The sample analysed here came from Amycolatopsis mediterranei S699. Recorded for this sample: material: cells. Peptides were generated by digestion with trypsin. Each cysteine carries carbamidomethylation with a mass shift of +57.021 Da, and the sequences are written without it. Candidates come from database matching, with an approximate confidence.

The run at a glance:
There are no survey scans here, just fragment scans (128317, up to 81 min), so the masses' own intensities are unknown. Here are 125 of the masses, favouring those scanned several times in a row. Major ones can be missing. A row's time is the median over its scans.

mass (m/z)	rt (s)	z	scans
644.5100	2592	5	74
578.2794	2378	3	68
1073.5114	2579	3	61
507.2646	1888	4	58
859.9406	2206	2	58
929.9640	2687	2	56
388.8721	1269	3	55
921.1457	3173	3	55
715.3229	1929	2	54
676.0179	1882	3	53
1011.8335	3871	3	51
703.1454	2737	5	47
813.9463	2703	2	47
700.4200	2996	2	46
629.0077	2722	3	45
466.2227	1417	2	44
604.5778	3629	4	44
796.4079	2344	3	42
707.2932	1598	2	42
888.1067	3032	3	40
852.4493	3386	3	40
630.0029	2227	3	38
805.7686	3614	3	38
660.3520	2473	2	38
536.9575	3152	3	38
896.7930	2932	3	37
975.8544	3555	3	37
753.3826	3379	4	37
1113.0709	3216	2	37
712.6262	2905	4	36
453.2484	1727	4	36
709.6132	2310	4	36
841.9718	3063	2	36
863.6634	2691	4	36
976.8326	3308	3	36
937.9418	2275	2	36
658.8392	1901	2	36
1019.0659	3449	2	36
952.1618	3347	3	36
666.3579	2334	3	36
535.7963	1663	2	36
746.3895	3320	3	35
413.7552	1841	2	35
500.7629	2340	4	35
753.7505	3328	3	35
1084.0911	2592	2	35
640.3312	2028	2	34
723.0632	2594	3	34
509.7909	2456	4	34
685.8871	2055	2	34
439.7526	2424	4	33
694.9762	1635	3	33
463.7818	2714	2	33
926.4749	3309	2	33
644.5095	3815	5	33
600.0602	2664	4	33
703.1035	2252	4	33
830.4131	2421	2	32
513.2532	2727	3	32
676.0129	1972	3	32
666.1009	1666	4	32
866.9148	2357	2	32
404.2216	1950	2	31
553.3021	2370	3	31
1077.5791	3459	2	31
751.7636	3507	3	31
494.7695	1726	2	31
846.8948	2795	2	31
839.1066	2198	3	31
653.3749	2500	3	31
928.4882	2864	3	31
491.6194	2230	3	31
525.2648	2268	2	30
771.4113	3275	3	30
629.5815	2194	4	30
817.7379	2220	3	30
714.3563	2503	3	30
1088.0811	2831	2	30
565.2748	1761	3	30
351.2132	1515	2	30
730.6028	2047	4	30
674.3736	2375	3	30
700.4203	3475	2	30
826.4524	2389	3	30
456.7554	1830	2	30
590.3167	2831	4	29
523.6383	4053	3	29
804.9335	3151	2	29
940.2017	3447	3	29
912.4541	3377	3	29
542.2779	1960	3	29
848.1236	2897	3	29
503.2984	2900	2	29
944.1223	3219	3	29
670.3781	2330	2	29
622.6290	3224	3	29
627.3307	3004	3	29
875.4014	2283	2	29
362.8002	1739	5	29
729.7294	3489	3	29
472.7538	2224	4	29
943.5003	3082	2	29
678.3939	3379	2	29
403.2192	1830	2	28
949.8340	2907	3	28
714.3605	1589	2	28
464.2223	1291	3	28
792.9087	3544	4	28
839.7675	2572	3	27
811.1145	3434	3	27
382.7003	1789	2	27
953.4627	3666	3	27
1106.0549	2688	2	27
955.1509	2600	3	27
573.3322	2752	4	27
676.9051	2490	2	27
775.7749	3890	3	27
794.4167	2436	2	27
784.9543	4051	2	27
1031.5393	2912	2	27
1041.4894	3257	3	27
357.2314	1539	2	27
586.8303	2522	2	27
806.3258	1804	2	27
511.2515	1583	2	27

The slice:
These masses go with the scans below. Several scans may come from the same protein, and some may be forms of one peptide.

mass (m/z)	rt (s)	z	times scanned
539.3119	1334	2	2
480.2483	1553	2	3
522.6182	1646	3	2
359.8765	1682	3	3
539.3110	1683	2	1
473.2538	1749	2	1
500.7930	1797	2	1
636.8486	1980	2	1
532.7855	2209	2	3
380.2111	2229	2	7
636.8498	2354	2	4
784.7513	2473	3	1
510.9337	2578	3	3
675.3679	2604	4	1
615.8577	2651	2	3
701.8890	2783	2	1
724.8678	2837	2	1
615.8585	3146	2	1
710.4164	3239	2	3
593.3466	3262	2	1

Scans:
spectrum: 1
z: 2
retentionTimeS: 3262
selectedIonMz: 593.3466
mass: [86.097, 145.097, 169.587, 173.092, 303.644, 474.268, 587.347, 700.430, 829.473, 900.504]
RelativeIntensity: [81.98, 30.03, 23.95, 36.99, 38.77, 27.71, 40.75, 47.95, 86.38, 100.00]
Peak annotations: 474.27 y4 | 587.35 y5 +L | 700.43 y6 +L | 829.47 y7 +E | 900.50 y8 +A | 173.09 b2 +TA | 145.10 a2 | 86.10 imm. L/I
Putative IDs: {"TALAELLGELR": 0.99}
Source protein: Dihydroorotate dehydrogenase (quinone) (pyrD, A0A9R0P247)

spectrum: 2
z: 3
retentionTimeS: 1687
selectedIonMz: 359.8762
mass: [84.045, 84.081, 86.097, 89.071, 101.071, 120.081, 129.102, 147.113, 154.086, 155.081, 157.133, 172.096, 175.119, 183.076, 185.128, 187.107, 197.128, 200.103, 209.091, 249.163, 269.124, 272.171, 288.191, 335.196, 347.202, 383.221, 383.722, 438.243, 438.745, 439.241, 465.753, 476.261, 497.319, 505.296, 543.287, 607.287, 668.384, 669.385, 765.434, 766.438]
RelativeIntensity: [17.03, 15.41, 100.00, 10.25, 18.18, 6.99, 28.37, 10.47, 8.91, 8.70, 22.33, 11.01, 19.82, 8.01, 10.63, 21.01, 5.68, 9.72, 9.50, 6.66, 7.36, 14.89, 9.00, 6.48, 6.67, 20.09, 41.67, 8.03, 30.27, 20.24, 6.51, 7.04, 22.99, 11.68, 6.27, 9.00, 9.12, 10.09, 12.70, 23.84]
Peak annotations: 175.12 y1 +R | 272.17 y2 +P | 497.32 y4 +PK | 249.16 y4^2 | 668.38 y6 +GN | 765.43 y7 +P | 383.22 y7^2 | 185.13 b2 +LA | 157.13 a2 | 155.08 internal PG | 200.10 internal AQ | 269.12 internal PGN | 84.05 imm. Q-NH3 | 84.08 imm. K-NH3 | 86.10 imm. L/I | 101.07 imm. Q
Putative IDs: {"LAQPGNPKPR": 0.99}
Source protein: Dihydroorotate dehydrogenase (quinone) (pyrD, A0A9R0P247)

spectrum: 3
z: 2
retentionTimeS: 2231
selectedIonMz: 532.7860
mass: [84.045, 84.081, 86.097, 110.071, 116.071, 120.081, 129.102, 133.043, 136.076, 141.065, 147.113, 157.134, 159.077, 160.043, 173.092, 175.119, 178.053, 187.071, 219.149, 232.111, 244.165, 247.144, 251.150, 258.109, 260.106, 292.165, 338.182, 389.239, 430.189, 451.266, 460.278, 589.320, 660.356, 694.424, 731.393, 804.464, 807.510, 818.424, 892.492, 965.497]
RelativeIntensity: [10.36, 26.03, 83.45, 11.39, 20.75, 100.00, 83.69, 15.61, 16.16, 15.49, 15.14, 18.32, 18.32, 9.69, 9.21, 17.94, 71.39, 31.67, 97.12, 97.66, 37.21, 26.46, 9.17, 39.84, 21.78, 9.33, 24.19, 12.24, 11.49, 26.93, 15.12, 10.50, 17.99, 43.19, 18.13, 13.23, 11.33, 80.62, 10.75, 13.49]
Peak annotations: 147.11 y1 +K | 389.24 y3 +LE | 460.28 y4 +A | 589.32 y5 +E | 660.36 y6 +A | 731.39 y7 +A | 818.42 y8 +S | 965.50 y9 +F | 247.14 b2 +VF | 129.10 y1-H2O | 219.15 a2 | 141.07 internal SA-H2O | 159.08 internal SA | 84.05 imm. E-H2O | 84.08 imm. K-NH3 | 86.10 imm. L/I | 120.08 imm. F
Putative IDs: {"VFSAAEALEK": 0.99}
Source protein: Enoyl-CoA hydratase (RAM_14645, A0A9R0NVG2)

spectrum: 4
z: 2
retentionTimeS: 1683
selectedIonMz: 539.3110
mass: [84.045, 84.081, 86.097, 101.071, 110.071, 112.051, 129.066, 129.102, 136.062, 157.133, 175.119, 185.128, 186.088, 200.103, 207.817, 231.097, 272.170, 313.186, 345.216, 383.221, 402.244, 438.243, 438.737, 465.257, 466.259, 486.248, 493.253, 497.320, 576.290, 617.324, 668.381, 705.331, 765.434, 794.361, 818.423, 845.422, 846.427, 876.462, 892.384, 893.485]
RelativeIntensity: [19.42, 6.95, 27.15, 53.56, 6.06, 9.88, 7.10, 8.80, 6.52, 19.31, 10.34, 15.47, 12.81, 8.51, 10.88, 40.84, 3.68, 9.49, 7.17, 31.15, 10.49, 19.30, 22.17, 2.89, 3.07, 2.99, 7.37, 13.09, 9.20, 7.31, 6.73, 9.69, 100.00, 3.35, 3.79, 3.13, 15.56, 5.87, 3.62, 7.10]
Same neutral mass as scan 2, at another charge and at about the same time. Shared peaks include that scan's b2, y1, y2, y4, y6, y7 and y7^2.
Peak annotations: 175.12 y1 +R | 272.17 y2 +P | 497.32 y4 +PK | 668.38 y6 +GN | 765.43 y7 +P | 383.22 y7^2 | 893.49 y8 +Q | 185.13 b2 +LA | 313.19 b3 +Q | 876.46 y8-NH3 | 438.74 y8-NH3^2 | 157.13 a2 | 200.10 internal AQ | 84.05 imm. Q-NH3 | 84.08 imm. K-NH3 | 86.10 imm. L/I | 101.07 imm. Q
Putative IDs: {"LAQPGNPKPR": 0.99}
Source protein: Dihydroorotate dehydrogenase (quinone) (pyrD, A0A9R0P247)

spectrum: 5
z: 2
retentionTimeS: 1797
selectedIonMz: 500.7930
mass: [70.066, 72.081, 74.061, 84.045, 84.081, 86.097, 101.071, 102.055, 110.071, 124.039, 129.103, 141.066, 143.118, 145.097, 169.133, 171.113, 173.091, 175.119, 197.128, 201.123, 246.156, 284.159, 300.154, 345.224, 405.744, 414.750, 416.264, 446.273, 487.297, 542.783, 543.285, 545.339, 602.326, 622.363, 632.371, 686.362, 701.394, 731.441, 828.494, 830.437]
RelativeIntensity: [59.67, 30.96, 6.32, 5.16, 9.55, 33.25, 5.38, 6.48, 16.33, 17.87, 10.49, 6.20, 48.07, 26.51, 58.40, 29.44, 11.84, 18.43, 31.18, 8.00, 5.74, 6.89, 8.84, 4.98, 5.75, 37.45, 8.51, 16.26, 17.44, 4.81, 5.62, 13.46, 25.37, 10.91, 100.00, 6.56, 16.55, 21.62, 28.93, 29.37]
Peak annotations: 175.12 y1 +R | 446.27 y4 +AVT | 545.34 y5 +V | 632.37 y6 +S | 731.44 y7 +V | 828.49 y8 +P | 414.75 y8^2 | 173.09 b2 +TA | 405.74 y8-H2O^2 | 74.06 a1 | 145.10 a2 | 169.13 internal PV-CO | 197.13 internal PV | 201.12 internal VT | 284.16 internal PVS | 70.07 imm. P | 72.08 imm. V
Putative IDs: {"TAPVSVAVTR": 0.99}
Source protein: Enoyl-CoA hydratase (RAM_14645, A0A9R0NVG2)
Probably co-isolated: AVEVDAAVAR, 2+, precursor 500.77. Ions: 171.11 b2 | 246.16 y2 | 300.15 b3 | 345.22 y3 | 416.26 y4 | 487.30 y5 | 602.33 y6 | 701.39 y7 | 830.44 y8

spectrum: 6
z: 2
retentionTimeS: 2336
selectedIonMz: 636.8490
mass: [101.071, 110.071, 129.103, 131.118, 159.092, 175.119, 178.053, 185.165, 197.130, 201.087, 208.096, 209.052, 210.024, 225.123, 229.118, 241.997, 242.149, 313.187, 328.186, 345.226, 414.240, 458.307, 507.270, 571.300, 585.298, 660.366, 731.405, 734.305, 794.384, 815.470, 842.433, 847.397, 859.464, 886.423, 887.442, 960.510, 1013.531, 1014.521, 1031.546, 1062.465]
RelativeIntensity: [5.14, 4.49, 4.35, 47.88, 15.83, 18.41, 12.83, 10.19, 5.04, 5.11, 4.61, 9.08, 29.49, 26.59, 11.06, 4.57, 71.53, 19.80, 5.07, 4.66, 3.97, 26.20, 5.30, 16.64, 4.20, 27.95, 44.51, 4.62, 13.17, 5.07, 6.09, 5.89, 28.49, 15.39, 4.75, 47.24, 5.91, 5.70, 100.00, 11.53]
Peak annotations: 175.12 y1 +R | 345.23 y3 +AV | 458.31 y4 +L | 660.37 y6 +SD | 731.41 y7 +A | 859.46 y8 +Q | 960.51 y9 +T | 1031.55 y10 +A | 242.15 b2 +LQ | 313.19 b3 +A | 842.43 y8-NH3 | 1013.53 y10-H2O | 1014.52 y10-NH3 | 507.27 y10-H2O^2 | 571.30 y11-H2O^2 | 225.12 b2-NH3 | 229.12 internal DL | 101.07 imm. Q
Putative IDs: {"LQATQASDLAVR": 0.99}
Source protein: Fumarate reductase iron-sulfur subunit (RAM_11970, A0A9R0U7M8)

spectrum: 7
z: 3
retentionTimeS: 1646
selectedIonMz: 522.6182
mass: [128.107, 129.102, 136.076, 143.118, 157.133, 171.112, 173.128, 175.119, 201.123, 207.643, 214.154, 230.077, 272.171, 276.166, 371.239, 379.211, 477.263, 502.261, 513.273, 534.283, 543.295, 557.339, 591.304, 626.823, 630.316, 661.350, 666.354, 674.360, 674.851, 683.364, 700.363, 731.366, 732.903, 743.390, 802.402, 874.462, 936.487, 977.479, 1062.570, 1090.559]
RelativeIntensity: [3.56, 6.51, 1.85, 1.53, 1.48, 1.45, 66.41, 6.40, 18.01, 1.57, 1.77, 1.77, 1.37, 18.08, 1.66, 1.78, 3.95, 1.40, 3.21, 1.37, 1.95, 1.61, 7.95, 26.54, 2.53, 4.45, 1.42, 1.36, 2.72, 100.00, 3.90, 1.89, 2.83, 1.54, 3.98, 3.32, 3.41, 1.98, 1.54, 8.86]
Peak annotations: 175.12 y1 +R | 276.17 y2 +T | 502.26 y4 +PE | 700.36 y6 +PT | 477.26 y8^2 +PR | 534.28 y9^2 +N | 591.30 y10^2 +N | 626.82 y11^2 +A | 683.36 y12^2 +L | 732.90 y13^2 +V | 201.12 b2 +TV | 936.49 y8-NH3 | 674.36 y12-H2O^2 | 674.85 y12-NH3^2 | 173.13 a2
Putative IDs: {"TVLANNPRPTPETR": 0.99}
Source protein: Monooxygenase (RAM_17035, A0A9R0U8T2)

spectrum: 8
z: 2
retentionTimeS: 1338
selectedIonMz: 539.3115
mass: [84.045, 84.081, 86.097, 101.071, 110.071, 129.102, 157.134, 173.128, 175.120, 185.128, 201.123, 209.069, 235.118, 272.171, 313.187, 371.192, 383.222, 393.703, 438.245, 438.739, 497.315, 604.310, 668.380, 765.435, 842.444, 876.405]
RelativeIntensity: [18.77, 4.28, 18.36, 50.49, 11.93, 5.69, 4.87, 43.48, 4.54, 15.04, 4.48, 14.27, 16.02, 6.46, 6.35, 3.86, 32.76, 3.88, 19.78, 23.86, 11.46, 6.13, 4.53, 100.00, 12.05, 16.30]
Same precursor as scan 4, but 6 min earlier. The peaks in common include scan 4's b2, b3, y1, y2, y4, y6, y7 and y7^2.
Peak annotations: 175.12 y1 +R | 272.17 y2 +P | 497.32 y4 +PK | 668.38 y6 +GN | 765.44 y7 +P | 383.22 y7^2 | 185.13 b2 +LA | 313.19 b3 +Q | 438.74 y8-NH3^2 | 157.13 a2 | 84.05 imm. Q-NH3 | 84.08 imm. K-NH3 | 86.10 imm. L/I | 101.07 imm. Q
Putative IDs: {"LAQPGNPKPR": 0.99}
Source protein: Dihydroorotate dehydrogenase (quinone) (pyrD, A0A9R0P247)

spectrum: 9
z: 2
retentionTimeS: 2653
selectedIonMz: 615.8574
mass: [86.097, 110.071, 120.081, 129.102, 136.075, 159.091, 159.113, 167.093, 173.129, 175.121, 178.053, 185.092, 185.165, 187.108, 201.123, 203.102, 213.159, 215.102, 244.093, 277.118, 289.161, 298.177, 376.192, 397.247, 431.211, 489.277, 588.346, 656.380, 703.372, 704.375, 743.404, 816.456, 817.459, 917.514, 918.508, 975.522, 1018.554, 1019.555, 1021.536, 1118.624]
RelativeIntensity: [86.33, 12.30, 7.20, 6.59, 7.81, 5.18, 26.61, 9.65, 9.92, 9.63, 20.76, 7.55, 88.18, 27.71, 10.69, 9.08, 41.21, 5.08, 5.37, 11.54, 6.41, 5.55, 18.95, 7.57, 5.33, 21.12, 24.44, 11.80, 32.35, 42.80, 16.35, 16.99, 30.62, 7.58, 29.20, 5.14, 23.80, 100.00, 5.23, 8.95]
Peak annotations: 175.12 y1 +R | 289.16 y3 +GG | 376.19 y4 +S | 489.28 y5 +L | 588.35 y6 +V | 703.37 y7 +D | 816.46 y8 +L | 1018.55 y10 +TT | 213.16 b2 +IV | 397.25 b4-H2O | 185.17 a2 | 173.13 internal VT-CO | 185.09 internal TT-H2O | 187.11 internal DV-CO | 201.12 internal VT | 203.10 internal TT | 215.10 internal DV | 431.21 internal TTLD | 86.10 imm. L/I
Putative IDs: {"IVTTLDVLSGGR": 0.99}
Source protein: Monooxygenase (RAM_17035, A0A9R0U8T2)

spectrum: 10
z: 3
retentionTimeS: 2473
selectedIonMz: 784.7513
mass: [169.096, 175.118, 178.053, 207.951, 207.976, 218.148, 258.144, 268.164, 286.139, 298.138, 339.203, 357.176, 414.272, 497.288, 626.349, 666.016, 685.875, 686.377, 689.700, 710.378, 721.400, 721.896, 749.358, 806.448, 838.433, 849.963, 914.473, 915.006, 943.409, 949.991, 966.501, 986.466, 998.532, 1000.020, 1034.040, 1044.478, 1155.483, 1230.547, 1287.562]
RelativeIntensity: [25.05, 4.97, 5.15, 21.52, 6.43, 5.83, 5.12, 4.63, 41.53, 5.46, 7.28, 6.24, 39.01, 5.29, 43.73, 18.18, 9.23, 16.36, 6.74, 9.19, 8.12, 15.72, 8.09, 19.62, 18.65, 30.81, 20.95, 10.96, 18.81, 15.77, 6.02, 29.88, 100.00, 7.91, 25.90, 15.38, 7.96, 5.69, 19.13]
Peak annotations: 175.12 y1 +R | 685.88 y14^2 | 721.40 y15^2 +A | 806.45 y17^2 +GL | 849.96 y18^2 +S | 914.47 y19^2 +E | 949.99 y20^2 +A | 998.53 y21^2 +P | 1034.04 y22^2 +A | 689.70 y22^3 | 286.14 b3 +DGI | 357.18 b4 +A | 258.14 a3 | 298.14 internal PAE
Putative IDs: {"DGIAPAESGLAGQAGGLSGRPLTTR": 0.90}
Source protein: Dihydroorotate dehydrogenase (quinone) (pyrD, A0A9R0P247)
Probably co-isolated: APLGWDSTDPDPVAK, 2+, precursor 784.88. Ions: 169.10 b2 | 218.15 y2 | 339.20 b4 | 414.27 y4 | 626.35 y6 | 943.41 b9 | 1044.48 y10

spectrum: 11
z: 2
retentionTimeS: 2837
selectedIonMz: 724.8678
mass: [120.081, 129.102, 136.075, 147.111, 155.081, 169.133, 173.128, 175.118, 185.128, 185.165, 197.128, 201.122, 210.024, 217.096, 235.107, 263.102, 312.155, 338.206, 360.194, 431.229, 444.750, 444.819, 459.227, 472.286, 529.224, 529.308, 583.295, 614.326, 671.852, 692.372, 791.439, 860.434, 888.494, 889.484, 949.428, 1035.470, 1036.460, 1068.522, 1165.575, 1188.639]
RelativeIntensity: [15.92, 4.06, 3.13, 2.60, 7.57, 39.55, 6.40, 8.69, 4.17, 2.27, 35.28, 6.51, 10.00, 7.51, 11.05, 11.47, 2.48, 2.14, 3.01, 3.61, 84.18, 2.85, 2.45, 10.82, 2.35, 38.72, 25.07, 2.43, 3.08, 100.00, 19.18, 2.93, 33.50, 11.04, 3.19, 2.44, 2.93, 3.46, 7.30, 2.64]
Peak annotations: -
Putative IDs: unidentified

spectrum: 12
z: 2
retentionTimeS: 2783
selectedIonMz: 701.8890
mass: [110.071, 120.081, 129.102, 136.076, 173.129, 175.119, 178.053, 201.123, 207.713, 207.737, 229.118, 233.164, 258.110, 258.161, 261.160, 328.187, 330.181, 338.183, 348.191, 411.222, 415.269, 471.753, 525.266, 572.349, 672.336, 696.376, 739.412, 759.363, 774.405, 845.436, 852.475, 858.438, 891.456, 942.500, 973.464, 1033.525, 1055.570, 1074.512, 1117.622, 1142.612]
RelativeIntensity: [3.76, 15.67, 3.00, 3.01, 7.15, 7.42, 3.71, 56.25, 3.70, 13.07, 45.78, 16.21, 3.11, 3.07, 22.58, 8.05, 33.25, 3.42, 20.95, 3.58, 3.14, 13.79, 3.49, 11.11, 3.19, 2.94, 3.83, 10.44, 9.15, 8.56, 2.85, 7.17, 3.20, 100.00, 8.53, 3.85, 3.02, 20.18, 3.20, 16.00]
Peak annotations: 175.12 y1 +R | 572.35 y5 | 774.41 y7 +SD | 845.44 y8 +A | 942.50 y9 +P | 471.75 y9^2 | 1055.57 y10 +L | 1142.61 y11 +S | 261.16 b2 +LF | 348.19 b3 +S | 330.18 b3-H2O | 233.16 a2 | 173.13 internal SL-CO | 201.12 internal SL | 120.08 imm. F
Putative IDs: {"LFSLPASDAVINR": 0.99}
Source protein: Dihydroorotate dehydrogenase (quinone) (pyrD, A0A9R0P247)

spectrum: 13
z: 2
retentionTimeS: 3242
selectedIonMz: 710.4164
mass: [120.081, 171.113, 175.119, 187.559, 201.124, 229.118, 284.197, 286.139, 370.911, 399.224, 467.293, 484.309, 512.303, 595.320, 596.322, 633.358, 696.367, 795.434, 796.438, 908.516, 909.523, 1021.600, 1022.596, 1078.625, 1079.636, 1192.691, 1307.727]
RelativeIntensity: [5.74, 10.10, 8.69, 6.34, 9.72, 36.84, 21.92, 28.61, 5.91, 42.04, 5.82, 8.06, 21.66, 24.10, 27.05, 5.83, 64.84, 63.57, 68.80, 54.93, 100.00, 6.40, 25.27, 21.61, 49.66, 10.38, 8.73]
Peak annotations: 175.12 y1 +R | 595.32 y5 | 696.37 y6 +T | 795.43 y7 +V | 908.52 y8 +L | 1021.60 y9 +L | 1078.63 y10 +G | 229.12 b2 +ID | 399.22 b4 +LG | 512.30 b5 +L | 201.12 a2 | 484.31 a5 | 171.11 internal LG | 284.20 internal LGL | 286.14 internal DLG
Putative IDs: {"IDLGLLVTGVTYR": 0.99}
Source protein: Monooxygenase (RAM_17035, A0A9R0U8T2)

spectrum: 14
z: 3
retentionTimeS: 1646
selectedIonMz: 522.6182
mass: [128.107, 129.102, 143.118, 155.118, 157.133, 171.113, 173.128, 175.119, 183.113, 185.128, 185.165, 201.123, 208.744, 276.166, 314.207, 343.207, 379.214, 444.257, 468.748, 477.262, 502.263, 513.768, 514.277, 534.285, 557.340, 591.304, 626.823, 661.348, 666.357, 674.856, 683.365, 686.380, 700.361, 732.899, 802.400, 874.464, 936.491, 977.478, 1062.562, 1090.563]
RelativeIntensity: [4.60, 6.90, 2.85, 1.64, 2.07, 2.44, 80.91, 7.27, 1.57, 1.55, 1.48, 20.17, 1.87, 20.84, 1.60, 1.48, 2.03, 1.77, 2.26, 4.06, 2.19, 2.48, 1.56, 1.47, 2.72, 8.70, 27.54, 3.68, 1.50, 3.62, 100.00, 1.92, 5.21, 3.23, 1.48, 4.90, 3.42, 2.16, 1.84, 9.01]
The same precursor as scan 7 and at about the same time. Shared peaks include that scan's y4, y6, y8^2, y9^2, y10^2, y11^2, y12^2 and y13^2.
Peak annotations: 175.12 y1 +R | 276.17 y2 +T | 502.26 y4 +PE | 700.36 y6 +PT | 477.26 y8^2 +PR | 534.29 y9^2 +N | 591.30 y10^2 +N | 626.82 y11^2 +A | 683.37 y12^2 +L | 732.90 y13^2 +V | 201.12 b2 +TV | 314.21 b3 +L | 936.49 y8-NH3 | 468.75 y8-NH3^2 | 674.86 y12-NH3^2 | 183.11 b2-H2O | 173.13 a2 | 157.13 internal LA-CO | 185.13 internal LA
Putative IDs: {"TVLANNPRPTPETR": 0.99}
Source protein: Monooxygenase (RAM_17035, A0A9R0U8T2)
Probably co-isolated: VASTELTPAR, 2+, precursor 522.79. Ions: 171.11 b2 | 343.21 y3 | 444.26 y4 | 557.34 y5 | 686.38 y6 | 874.46 y8

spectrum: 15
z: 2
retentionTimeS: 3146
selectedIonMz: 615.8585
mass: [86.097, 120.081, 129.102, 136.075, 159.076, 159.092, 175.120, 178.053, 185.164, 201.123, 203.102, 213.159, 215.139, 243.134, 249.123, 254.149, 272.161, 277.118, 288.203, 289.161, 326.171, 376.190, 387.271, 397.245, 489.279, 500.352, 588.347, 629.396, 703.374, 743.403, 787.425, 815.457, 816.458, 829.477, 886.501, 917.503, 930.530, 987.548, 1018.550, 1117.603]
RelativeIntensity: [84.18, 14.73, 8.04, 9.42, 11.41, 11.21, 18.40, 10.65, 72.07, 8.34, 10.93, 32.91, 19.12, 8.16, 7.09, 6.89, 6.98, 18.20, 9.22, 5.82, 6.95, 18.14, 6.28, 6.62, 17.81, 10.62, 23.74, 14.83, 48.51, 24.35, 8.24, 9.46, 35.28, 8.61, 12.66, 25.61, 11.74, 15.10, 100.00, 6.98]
The same precursor as scan 9, but 8 min later. Recurring here: that scan's y1, y3, y4, y5, y6, y7, y8 and y10.
Peak annotations: 175.12 y1 +R | 289.16 y3 +GG | 376.19 y4 +S | 489.28 y5 +L | 588.35 y6 +V | 703.37 y7 +D | 816.46 y8 +L | 917.50 y9 +T | 1018.55 y10 +T | 1117.60 y11 +V | 213.16 b2 +IV | 397.25 b4-H2O | 185.16 a2 | 201.12 internal VT | 203.10 internal TT | 215.14 internal TL | 86.10 imm. L/I
Putative IDs: {"IVTTLDVLSGGR": 0.99}
Source protein: Monooxygenase (RAM_17035, A0A9R0U8T2)

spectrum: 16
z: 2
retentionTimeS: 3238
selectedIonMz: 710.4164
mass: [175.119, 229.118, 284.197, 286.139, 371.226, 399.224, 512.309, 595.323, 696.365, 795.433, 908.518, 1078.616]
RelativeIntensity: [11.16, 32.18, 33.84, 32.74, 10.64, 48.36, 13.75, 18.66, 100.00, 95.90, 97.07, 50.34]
The same precursor as scan 13 and at about the same time. Recurring here: that scan's b4, b5, y1, y5, y6, y7, y8 and y10.
Peak annotations: 175.12 y1 +R | 595.32 y5 | 696.37 y6 +T | 795.43 y7 +V | 908.52 y8 +L | 1078.62 y10 +GL | 229.12 b2 +ID | 399.22 b4 +LG | 512.31 b5 +L | 371.23 a4 | 284.20 internal LGL | 286.14 internal DLG
Putative IDs: {"IDLGLLVTGVTYR": 0.99}
Source protein: Monooxygenase (RAM_17035, A0A9R0U8T2)

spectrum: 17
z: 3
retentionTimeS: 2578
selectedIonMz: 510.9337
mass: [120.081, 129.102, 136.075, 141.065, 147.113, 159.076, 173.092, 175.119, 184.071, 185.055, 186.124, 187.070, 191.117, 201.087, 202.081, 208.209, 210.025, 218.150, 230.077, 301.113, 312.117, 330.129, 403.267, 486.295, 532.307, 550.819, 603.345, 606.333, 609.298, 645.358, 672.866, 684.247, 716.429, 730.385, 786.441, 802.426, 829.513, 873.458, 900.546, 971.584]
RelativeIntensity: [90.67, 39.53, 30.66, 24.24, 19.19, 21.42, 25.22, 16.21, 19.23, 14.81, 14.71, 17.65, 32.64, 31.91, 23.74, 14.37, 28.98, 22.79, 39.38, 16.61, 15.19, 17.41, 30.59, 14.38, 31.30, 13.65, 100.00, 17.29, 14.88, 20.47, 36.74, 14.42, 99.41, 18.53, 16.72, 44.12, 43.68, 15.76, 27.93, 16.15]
Peak annotations: 147.11 y1 +K | 403.27 y4 +AGK | 532.31 y5 +E | 603.35 y6 +A | 716.43 y7 +I | 829.51 y8 +I | 900.55 y9 +A | 971.58 y10 +A | 486.30 y10^2 | 550.82 y11^2 +E | 230.08 b2 +ND | 301.11 b3 +A | 129.10 y1-H2O | 606.33 y12-H2O^2 | 684.25 b7-NH3 | 202.08 a2 | 159.08 internal DA-CO | 173.09 internal AE-CO | 186.12 internal GK | 187.07 internal DA | 201.09 internal AE | 312.12 internal AEE-H2O | 330.13 internal AEE
Putative IDs: {"NDAEEAAIIAEAGKK at M+1": 0.90}
Source protein: Protein translocase subunit SecA (secA, A0A9R0NSB5)

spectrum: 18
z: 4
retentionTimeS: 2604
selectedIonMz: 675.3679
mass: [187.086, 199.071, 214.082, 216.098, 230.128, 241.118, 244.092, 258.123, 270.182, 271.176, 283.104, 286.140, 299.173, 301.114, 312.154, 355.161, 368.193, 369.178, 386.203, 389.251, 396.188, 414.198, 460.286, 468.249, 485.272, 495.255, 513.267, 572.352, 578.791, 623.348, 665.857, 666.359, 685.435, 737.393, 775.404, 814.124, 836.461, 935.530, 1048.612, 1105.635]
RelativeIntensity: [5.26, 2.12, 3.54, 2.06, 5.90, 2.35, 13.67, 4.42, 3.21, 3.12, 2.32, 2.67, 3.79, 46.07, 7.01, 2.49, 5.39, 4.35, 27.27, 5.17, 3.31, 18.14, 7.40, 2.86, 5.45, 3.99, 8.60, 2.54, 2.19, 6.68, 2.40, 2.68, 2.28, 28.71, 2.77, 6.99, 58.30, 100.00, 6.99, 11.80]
Peak annotations: -
Putative IDs: unassigned

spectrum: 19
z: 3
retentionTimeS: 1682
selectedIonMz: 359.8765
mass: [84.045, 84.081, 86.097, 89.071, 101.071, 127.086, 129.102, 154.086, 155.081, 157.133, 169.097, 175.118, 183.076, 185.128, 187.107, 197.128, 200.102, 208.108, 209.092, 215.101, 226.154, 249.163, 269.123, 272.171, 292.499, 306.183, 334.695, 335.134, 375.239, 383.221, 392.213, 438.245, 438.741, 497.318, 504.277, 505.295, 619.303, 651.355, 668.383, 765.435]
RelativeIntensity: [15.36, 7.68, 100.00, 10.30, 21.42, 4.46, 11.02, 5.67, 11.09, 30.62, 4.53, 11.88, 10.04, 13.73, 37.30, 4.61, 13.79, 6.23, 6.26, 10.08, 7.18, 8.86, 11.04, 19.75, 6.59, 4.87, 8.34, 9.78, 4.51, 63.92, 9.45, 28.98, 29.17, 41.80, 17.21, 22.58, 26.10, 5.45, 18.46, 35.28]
The same neutral mass as scan 4, in a different charge state and at about the same time. Recurring here: scan 4's b2, y1, y2, y4, y6, y7 and y7^2.
Peak annotations: 175.12 y1 +R | 272.17 y2 +P | 497.32 y4 +PK | 249.16 y4^2 | 306.18 y5^2 +N | 668.38 y6 +G | 334.70 y6^2 | 765.44 y7 +P | 383.22 y7^2 | 185.13 b2 +LA | 651.36 y6-NH3 | 438.74 y8-NH3^2 | 157.13 a2 | 127.09 internal PG-CO | 155.08 internal PG | 200.10 internal AQ | 226.15 internal PK | 269.12 internal PGN | 84.05 imm. Q-NH3 | 84.08 imm. K-NH3 | 86.10 imm. L/I | 101.07 imm. Q
Putative IDs: {"LAQPGNPKPR": 0.99}
Source protein: Dihydroorotate dehydrogenase (quinone) (pyrD, A0A9R0P247)

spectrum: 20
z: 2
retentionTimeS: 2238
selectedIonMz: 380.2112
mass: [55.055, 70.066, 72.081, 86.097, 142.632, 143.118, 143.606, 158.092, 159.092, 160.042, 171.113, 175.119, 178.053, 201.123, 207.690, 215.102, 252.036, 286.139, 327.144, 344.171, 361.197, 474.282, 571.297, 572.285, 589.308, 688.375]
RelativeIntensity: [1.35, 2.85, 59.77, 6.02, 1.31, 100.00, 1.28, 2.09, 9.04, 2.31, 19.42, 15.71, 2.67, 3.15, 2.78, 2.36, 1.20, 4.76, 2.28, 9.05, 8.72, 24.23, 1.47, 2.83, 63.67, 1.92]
Peak annotations: -
Putative IDs: no reliable match

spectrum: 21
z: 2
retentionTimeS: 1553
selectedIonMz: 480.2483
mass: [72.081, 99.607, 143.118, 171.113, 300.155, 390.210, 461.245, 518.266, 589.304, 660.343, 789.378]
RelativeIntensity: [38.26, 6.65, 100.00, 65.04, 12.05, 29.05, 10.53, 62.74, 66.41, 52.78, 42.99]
Peak annotations: 390.21 y4 | 461.25 y5 +A | 518.27 y6 +G | 589.30 y7 +A | 660.34 y8 +A | 789.38 y9 +E | 171.11 b2 +AV | 300.16 b3 +E | 143.12 a2 | 72.08 imm. V
Putative IDs: {"AVEAAGAGSAR": 0.99}
Source protein: Thiamine-binding protein domain-containing protein (RAM_08125, A0A9R0NT23)

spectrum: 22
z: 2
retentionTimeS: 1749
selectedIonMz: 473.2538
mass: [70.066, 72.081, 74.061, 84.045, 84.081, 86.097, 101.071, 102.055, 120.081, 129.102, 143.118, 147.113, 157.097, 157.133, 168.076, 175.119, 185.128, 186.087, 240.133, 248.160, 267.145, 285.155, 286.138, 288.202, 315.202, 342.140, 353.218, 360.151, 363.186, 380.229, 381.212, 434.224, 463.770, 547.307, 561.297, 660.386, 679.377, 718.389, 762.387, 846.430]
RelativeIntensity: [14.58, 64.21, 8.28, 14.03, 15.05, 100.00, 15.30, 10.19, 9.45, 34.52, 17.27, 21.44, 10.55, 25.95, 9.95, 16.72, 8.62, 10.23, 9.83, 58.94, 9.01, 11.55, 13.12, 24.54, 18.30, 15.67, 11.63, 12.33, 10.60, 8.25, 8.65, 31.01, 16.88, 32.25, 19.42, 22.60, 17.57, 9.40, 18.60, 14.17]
Peak annotations: 175.12 y1 +R | 288.20 y2 +L | 561.30 y5 +TGD | 846.43 y8 +GEV | 157.10 b2 +VG | 286.14 b3 +E | 129.10 a2 | 72.08 imm. V | 74.06 imm. T | 84.05 imm. E-H2O | 86.10 imm. L/I | 102.06 imm. E
Putative IDs: {"VGEVTGDLR": 0.85}
Source protein: DUF4097 domain-containing protein (RAM_10400, A0A9R0NU07)
Probably co-isolated: QGVIIADTK, 2+, precursor 472.78. Ions: 147.11 y1 | 186.09 b2 | 248.16 y2 | 285.16 b3 | 363.19 y3 | 434.22 y4 | 547.31 y5

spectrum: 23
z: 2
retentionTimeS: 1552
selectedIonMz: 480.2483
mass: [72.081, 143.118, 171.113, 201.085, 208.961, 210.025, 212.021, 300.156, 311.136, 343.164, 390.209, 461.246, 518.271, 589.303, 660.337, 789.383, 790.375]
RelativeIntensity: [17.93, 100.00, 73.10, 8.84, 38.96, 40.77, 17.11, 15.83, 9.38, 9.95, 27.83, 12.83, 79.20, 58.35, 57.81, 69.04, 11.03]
The same precursor as scan 21 and at about the same time. Recurring here: scan 21's b2, b3, y4, y5, y6, y7, y8 and y9.
Peak annotations: 390.21 y4 | 461.25 y5 +A | 518.27 y6 +G | 589.30 y7 +A | 660.34 y8 +A | 789.38 y9 +E | 171.11 b2 +AV | 300.16 b3 +E | 143.12 a2 | 201.09 internal EA | 72.08 imm. V
Putative IDs: {"AVEAAGAGSAR": 0.99}
Source protein: Thiamine-binding protein domain-containing protein (RAM_08125, A0A9R0NT23)

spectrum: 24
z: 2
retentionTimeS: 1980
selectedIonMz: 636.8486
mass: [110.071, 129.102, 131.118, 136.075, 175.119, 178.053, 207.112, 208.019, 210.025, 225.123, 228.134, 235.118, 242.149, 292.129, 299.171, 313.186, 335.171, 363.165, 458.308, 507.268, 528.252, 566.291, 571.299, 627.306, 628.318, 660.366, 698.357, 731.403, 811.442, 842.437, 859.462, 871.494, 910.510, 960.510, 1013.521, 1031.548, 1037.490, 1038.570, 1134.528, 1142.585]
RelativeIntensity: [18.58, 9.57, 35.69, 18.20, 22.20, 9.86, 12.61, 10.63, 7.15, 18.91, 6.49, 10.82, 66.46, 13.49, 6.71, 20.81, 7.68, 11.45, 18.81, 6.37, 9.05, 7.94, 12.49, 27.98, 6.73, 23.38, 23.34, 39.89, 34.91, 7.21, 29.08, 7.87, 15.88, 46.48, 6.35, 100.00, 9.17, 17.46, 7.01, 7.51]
The same precursor as scan 6, but 6 min earlier. Shared peaks include that scan's b3, y1, y4, y6, y7, y8, y9 and y10.
Peak annotations: 175.12 y1 +R | 458.31 y4 +LAV | 660.37 y6 +SD | 731.40 y7 +A | 859.46 y8 +Q | 960.51 y9 +T | 1031.55 y10 +A | 242.15 b2 +LQ | 313.19 b3 +A | 842.44 y8-NH3 | 507.27 y10-H2O^2 | 1142.59 y11-NH3 | 571.30 y11-H2O^2 | 225.12 b2-NH3
Putative IDs: {"LQATQASDLAVR": 0.99}
Source protein: Fumarate reductase iron-sulfur subunit (RAM_11970, A0A9R0U7M8)
Probably co-isolated: YAGAVLAVTHDR, 2+, precursor 636.83. Ions: 292.13 b3 | 363.17 b4 | 528.25 y4 | 698.36 y6 | 811.44 y7 | 910.51 y8 | 1038.57 y10

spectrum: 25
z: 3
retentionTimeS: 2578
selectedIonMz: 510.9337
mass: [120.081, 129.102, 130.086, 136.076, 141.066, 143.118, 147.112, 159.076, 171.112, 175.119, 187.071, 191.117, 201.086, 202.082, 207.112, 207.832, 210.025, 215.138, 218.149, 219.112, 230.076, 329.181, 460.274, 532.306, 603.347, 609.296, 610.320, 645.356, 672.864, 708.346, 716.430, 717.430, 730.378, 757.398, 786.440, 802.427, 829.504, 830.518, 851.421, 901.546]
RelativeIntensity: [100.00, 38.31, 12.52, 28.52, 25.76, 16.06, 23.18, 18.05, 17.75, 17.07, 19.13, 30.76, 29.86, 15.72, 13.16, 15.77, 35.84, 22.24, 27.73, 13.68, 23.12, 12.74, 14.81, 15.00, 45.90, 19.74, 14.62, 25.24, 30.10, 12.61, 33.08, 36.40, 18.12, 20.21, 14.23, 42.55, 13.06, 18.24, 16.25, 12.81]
Peak annotations: 147.11 y1 +K | 218.15 y2 +A | 460.27 y4 +LE | 645.36 y6 +GQ | 672.86 y12^2 | 730.38 y13^2 +D | 187.07 b2 +AD | 757.40 b7 | 129.10 y1-H2O | 130.09 y1-NH3 | 329.18 y3-H2O | 159.08 a2 | 120.08 imm. F
Putative IDs: {"ADIRPGFEGQLEAK": 0.99}
Source protein: Thiamine-binding protein domain-containing protein (RAM_08125, A0A9R0NT23)

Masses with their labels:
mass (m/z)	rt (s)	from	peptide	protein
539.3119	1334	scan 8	LAQPGNPKPR	pyrD
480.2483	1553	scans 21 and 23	AVEAAGAGSAR	Thiamine-binding protein domain-containing protein (A0A9R0NT23)
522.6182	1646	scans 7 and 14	TVLANNPRPTPETR	Monooxygenase (A0A9R0U8T2)
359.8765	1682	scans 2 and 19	LAQPGNPKPR	pyrD
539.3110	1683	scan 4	LAQPGNPKPR	pyrD
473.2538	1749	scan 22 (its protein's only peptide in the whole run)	VGEVTGDLR	DUF4097 domain-containing protein (A0A9R0NU07) (rests on one peptide)
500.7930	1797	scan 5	TAPVSVAVTR	Enoyl-CoA hydratase (A0A9R0NVG2)
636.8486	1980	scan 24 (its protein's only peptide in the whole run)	LQATQASDLAVR	Fumarate reductase iron-sulfur subunit (A0A9R0U7M8) (rests on one peptide)
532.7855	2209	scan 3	VFSAAEALEK	Enoyl-CoA hydratase (A0A9R0NVG2)
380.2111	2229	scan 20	no label	-
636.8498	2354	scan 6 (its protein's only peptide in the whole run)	LQATQASDLAVR	Fumarate reductase iron-sulfur subunit (A0A9R0U7M8) (rests on one peptide)
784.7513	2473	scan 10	DGIAPAESGLAGQAGGLSGRPLTTR	pyrD
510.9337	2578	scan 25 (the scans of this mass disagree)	ADIRPGFEGQLEAK	Thiamine-binding protein domain-containing protein (A0A9R0NT23)
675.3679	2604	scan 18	no label	-
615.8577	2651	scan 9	IVTTLDVLSGGR	Monooxygenase (A0A9R0U8T2)
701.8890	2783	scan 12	LFSLPASDAVINR	pyrD
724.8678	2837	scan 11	no label	-
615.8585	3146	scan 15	IVTTLDVLSGGR	Monooxygenase (A0A9R0U8T2)
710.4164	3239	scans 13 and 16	IDLGLLVTGVTYR	Monooxygenase (A0A9R0U8T2)
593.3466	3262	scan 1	TALAELLGELR	pyrD

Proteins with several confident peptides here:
- Scans 1, 2, 4, 8, 10, 12 and 19: 4 peptides of Dihydroorotate dehydrogenase (quinone) (pyrD, A0A9R0P247). These scans cover residues 93-115, 192-202 and 255-279 of its 345 residues.
- Scans 3 and 5: 2 peptides of Enoyl-CoA hydratase (RAM_14645, A0A9R0NVG2). These scans cover residues 170-179 and 206-215 of its 279 residues.
- Scans 7, 9, 13, 14, 15 and 16: 3 peptides of Monooxygenase (RAM_17035, A0A9R0U8T2). These scans cover residues 75-87, 95-106 and 233-246 of its 291 residues.
- Scans 21, 23 and 25: 2 peptides of Thiamine-binding protein domain-containing protein (RAM_08125, A0A9R0NT23). These scans cover residues 59-69 and 76-89 of its 100 residues.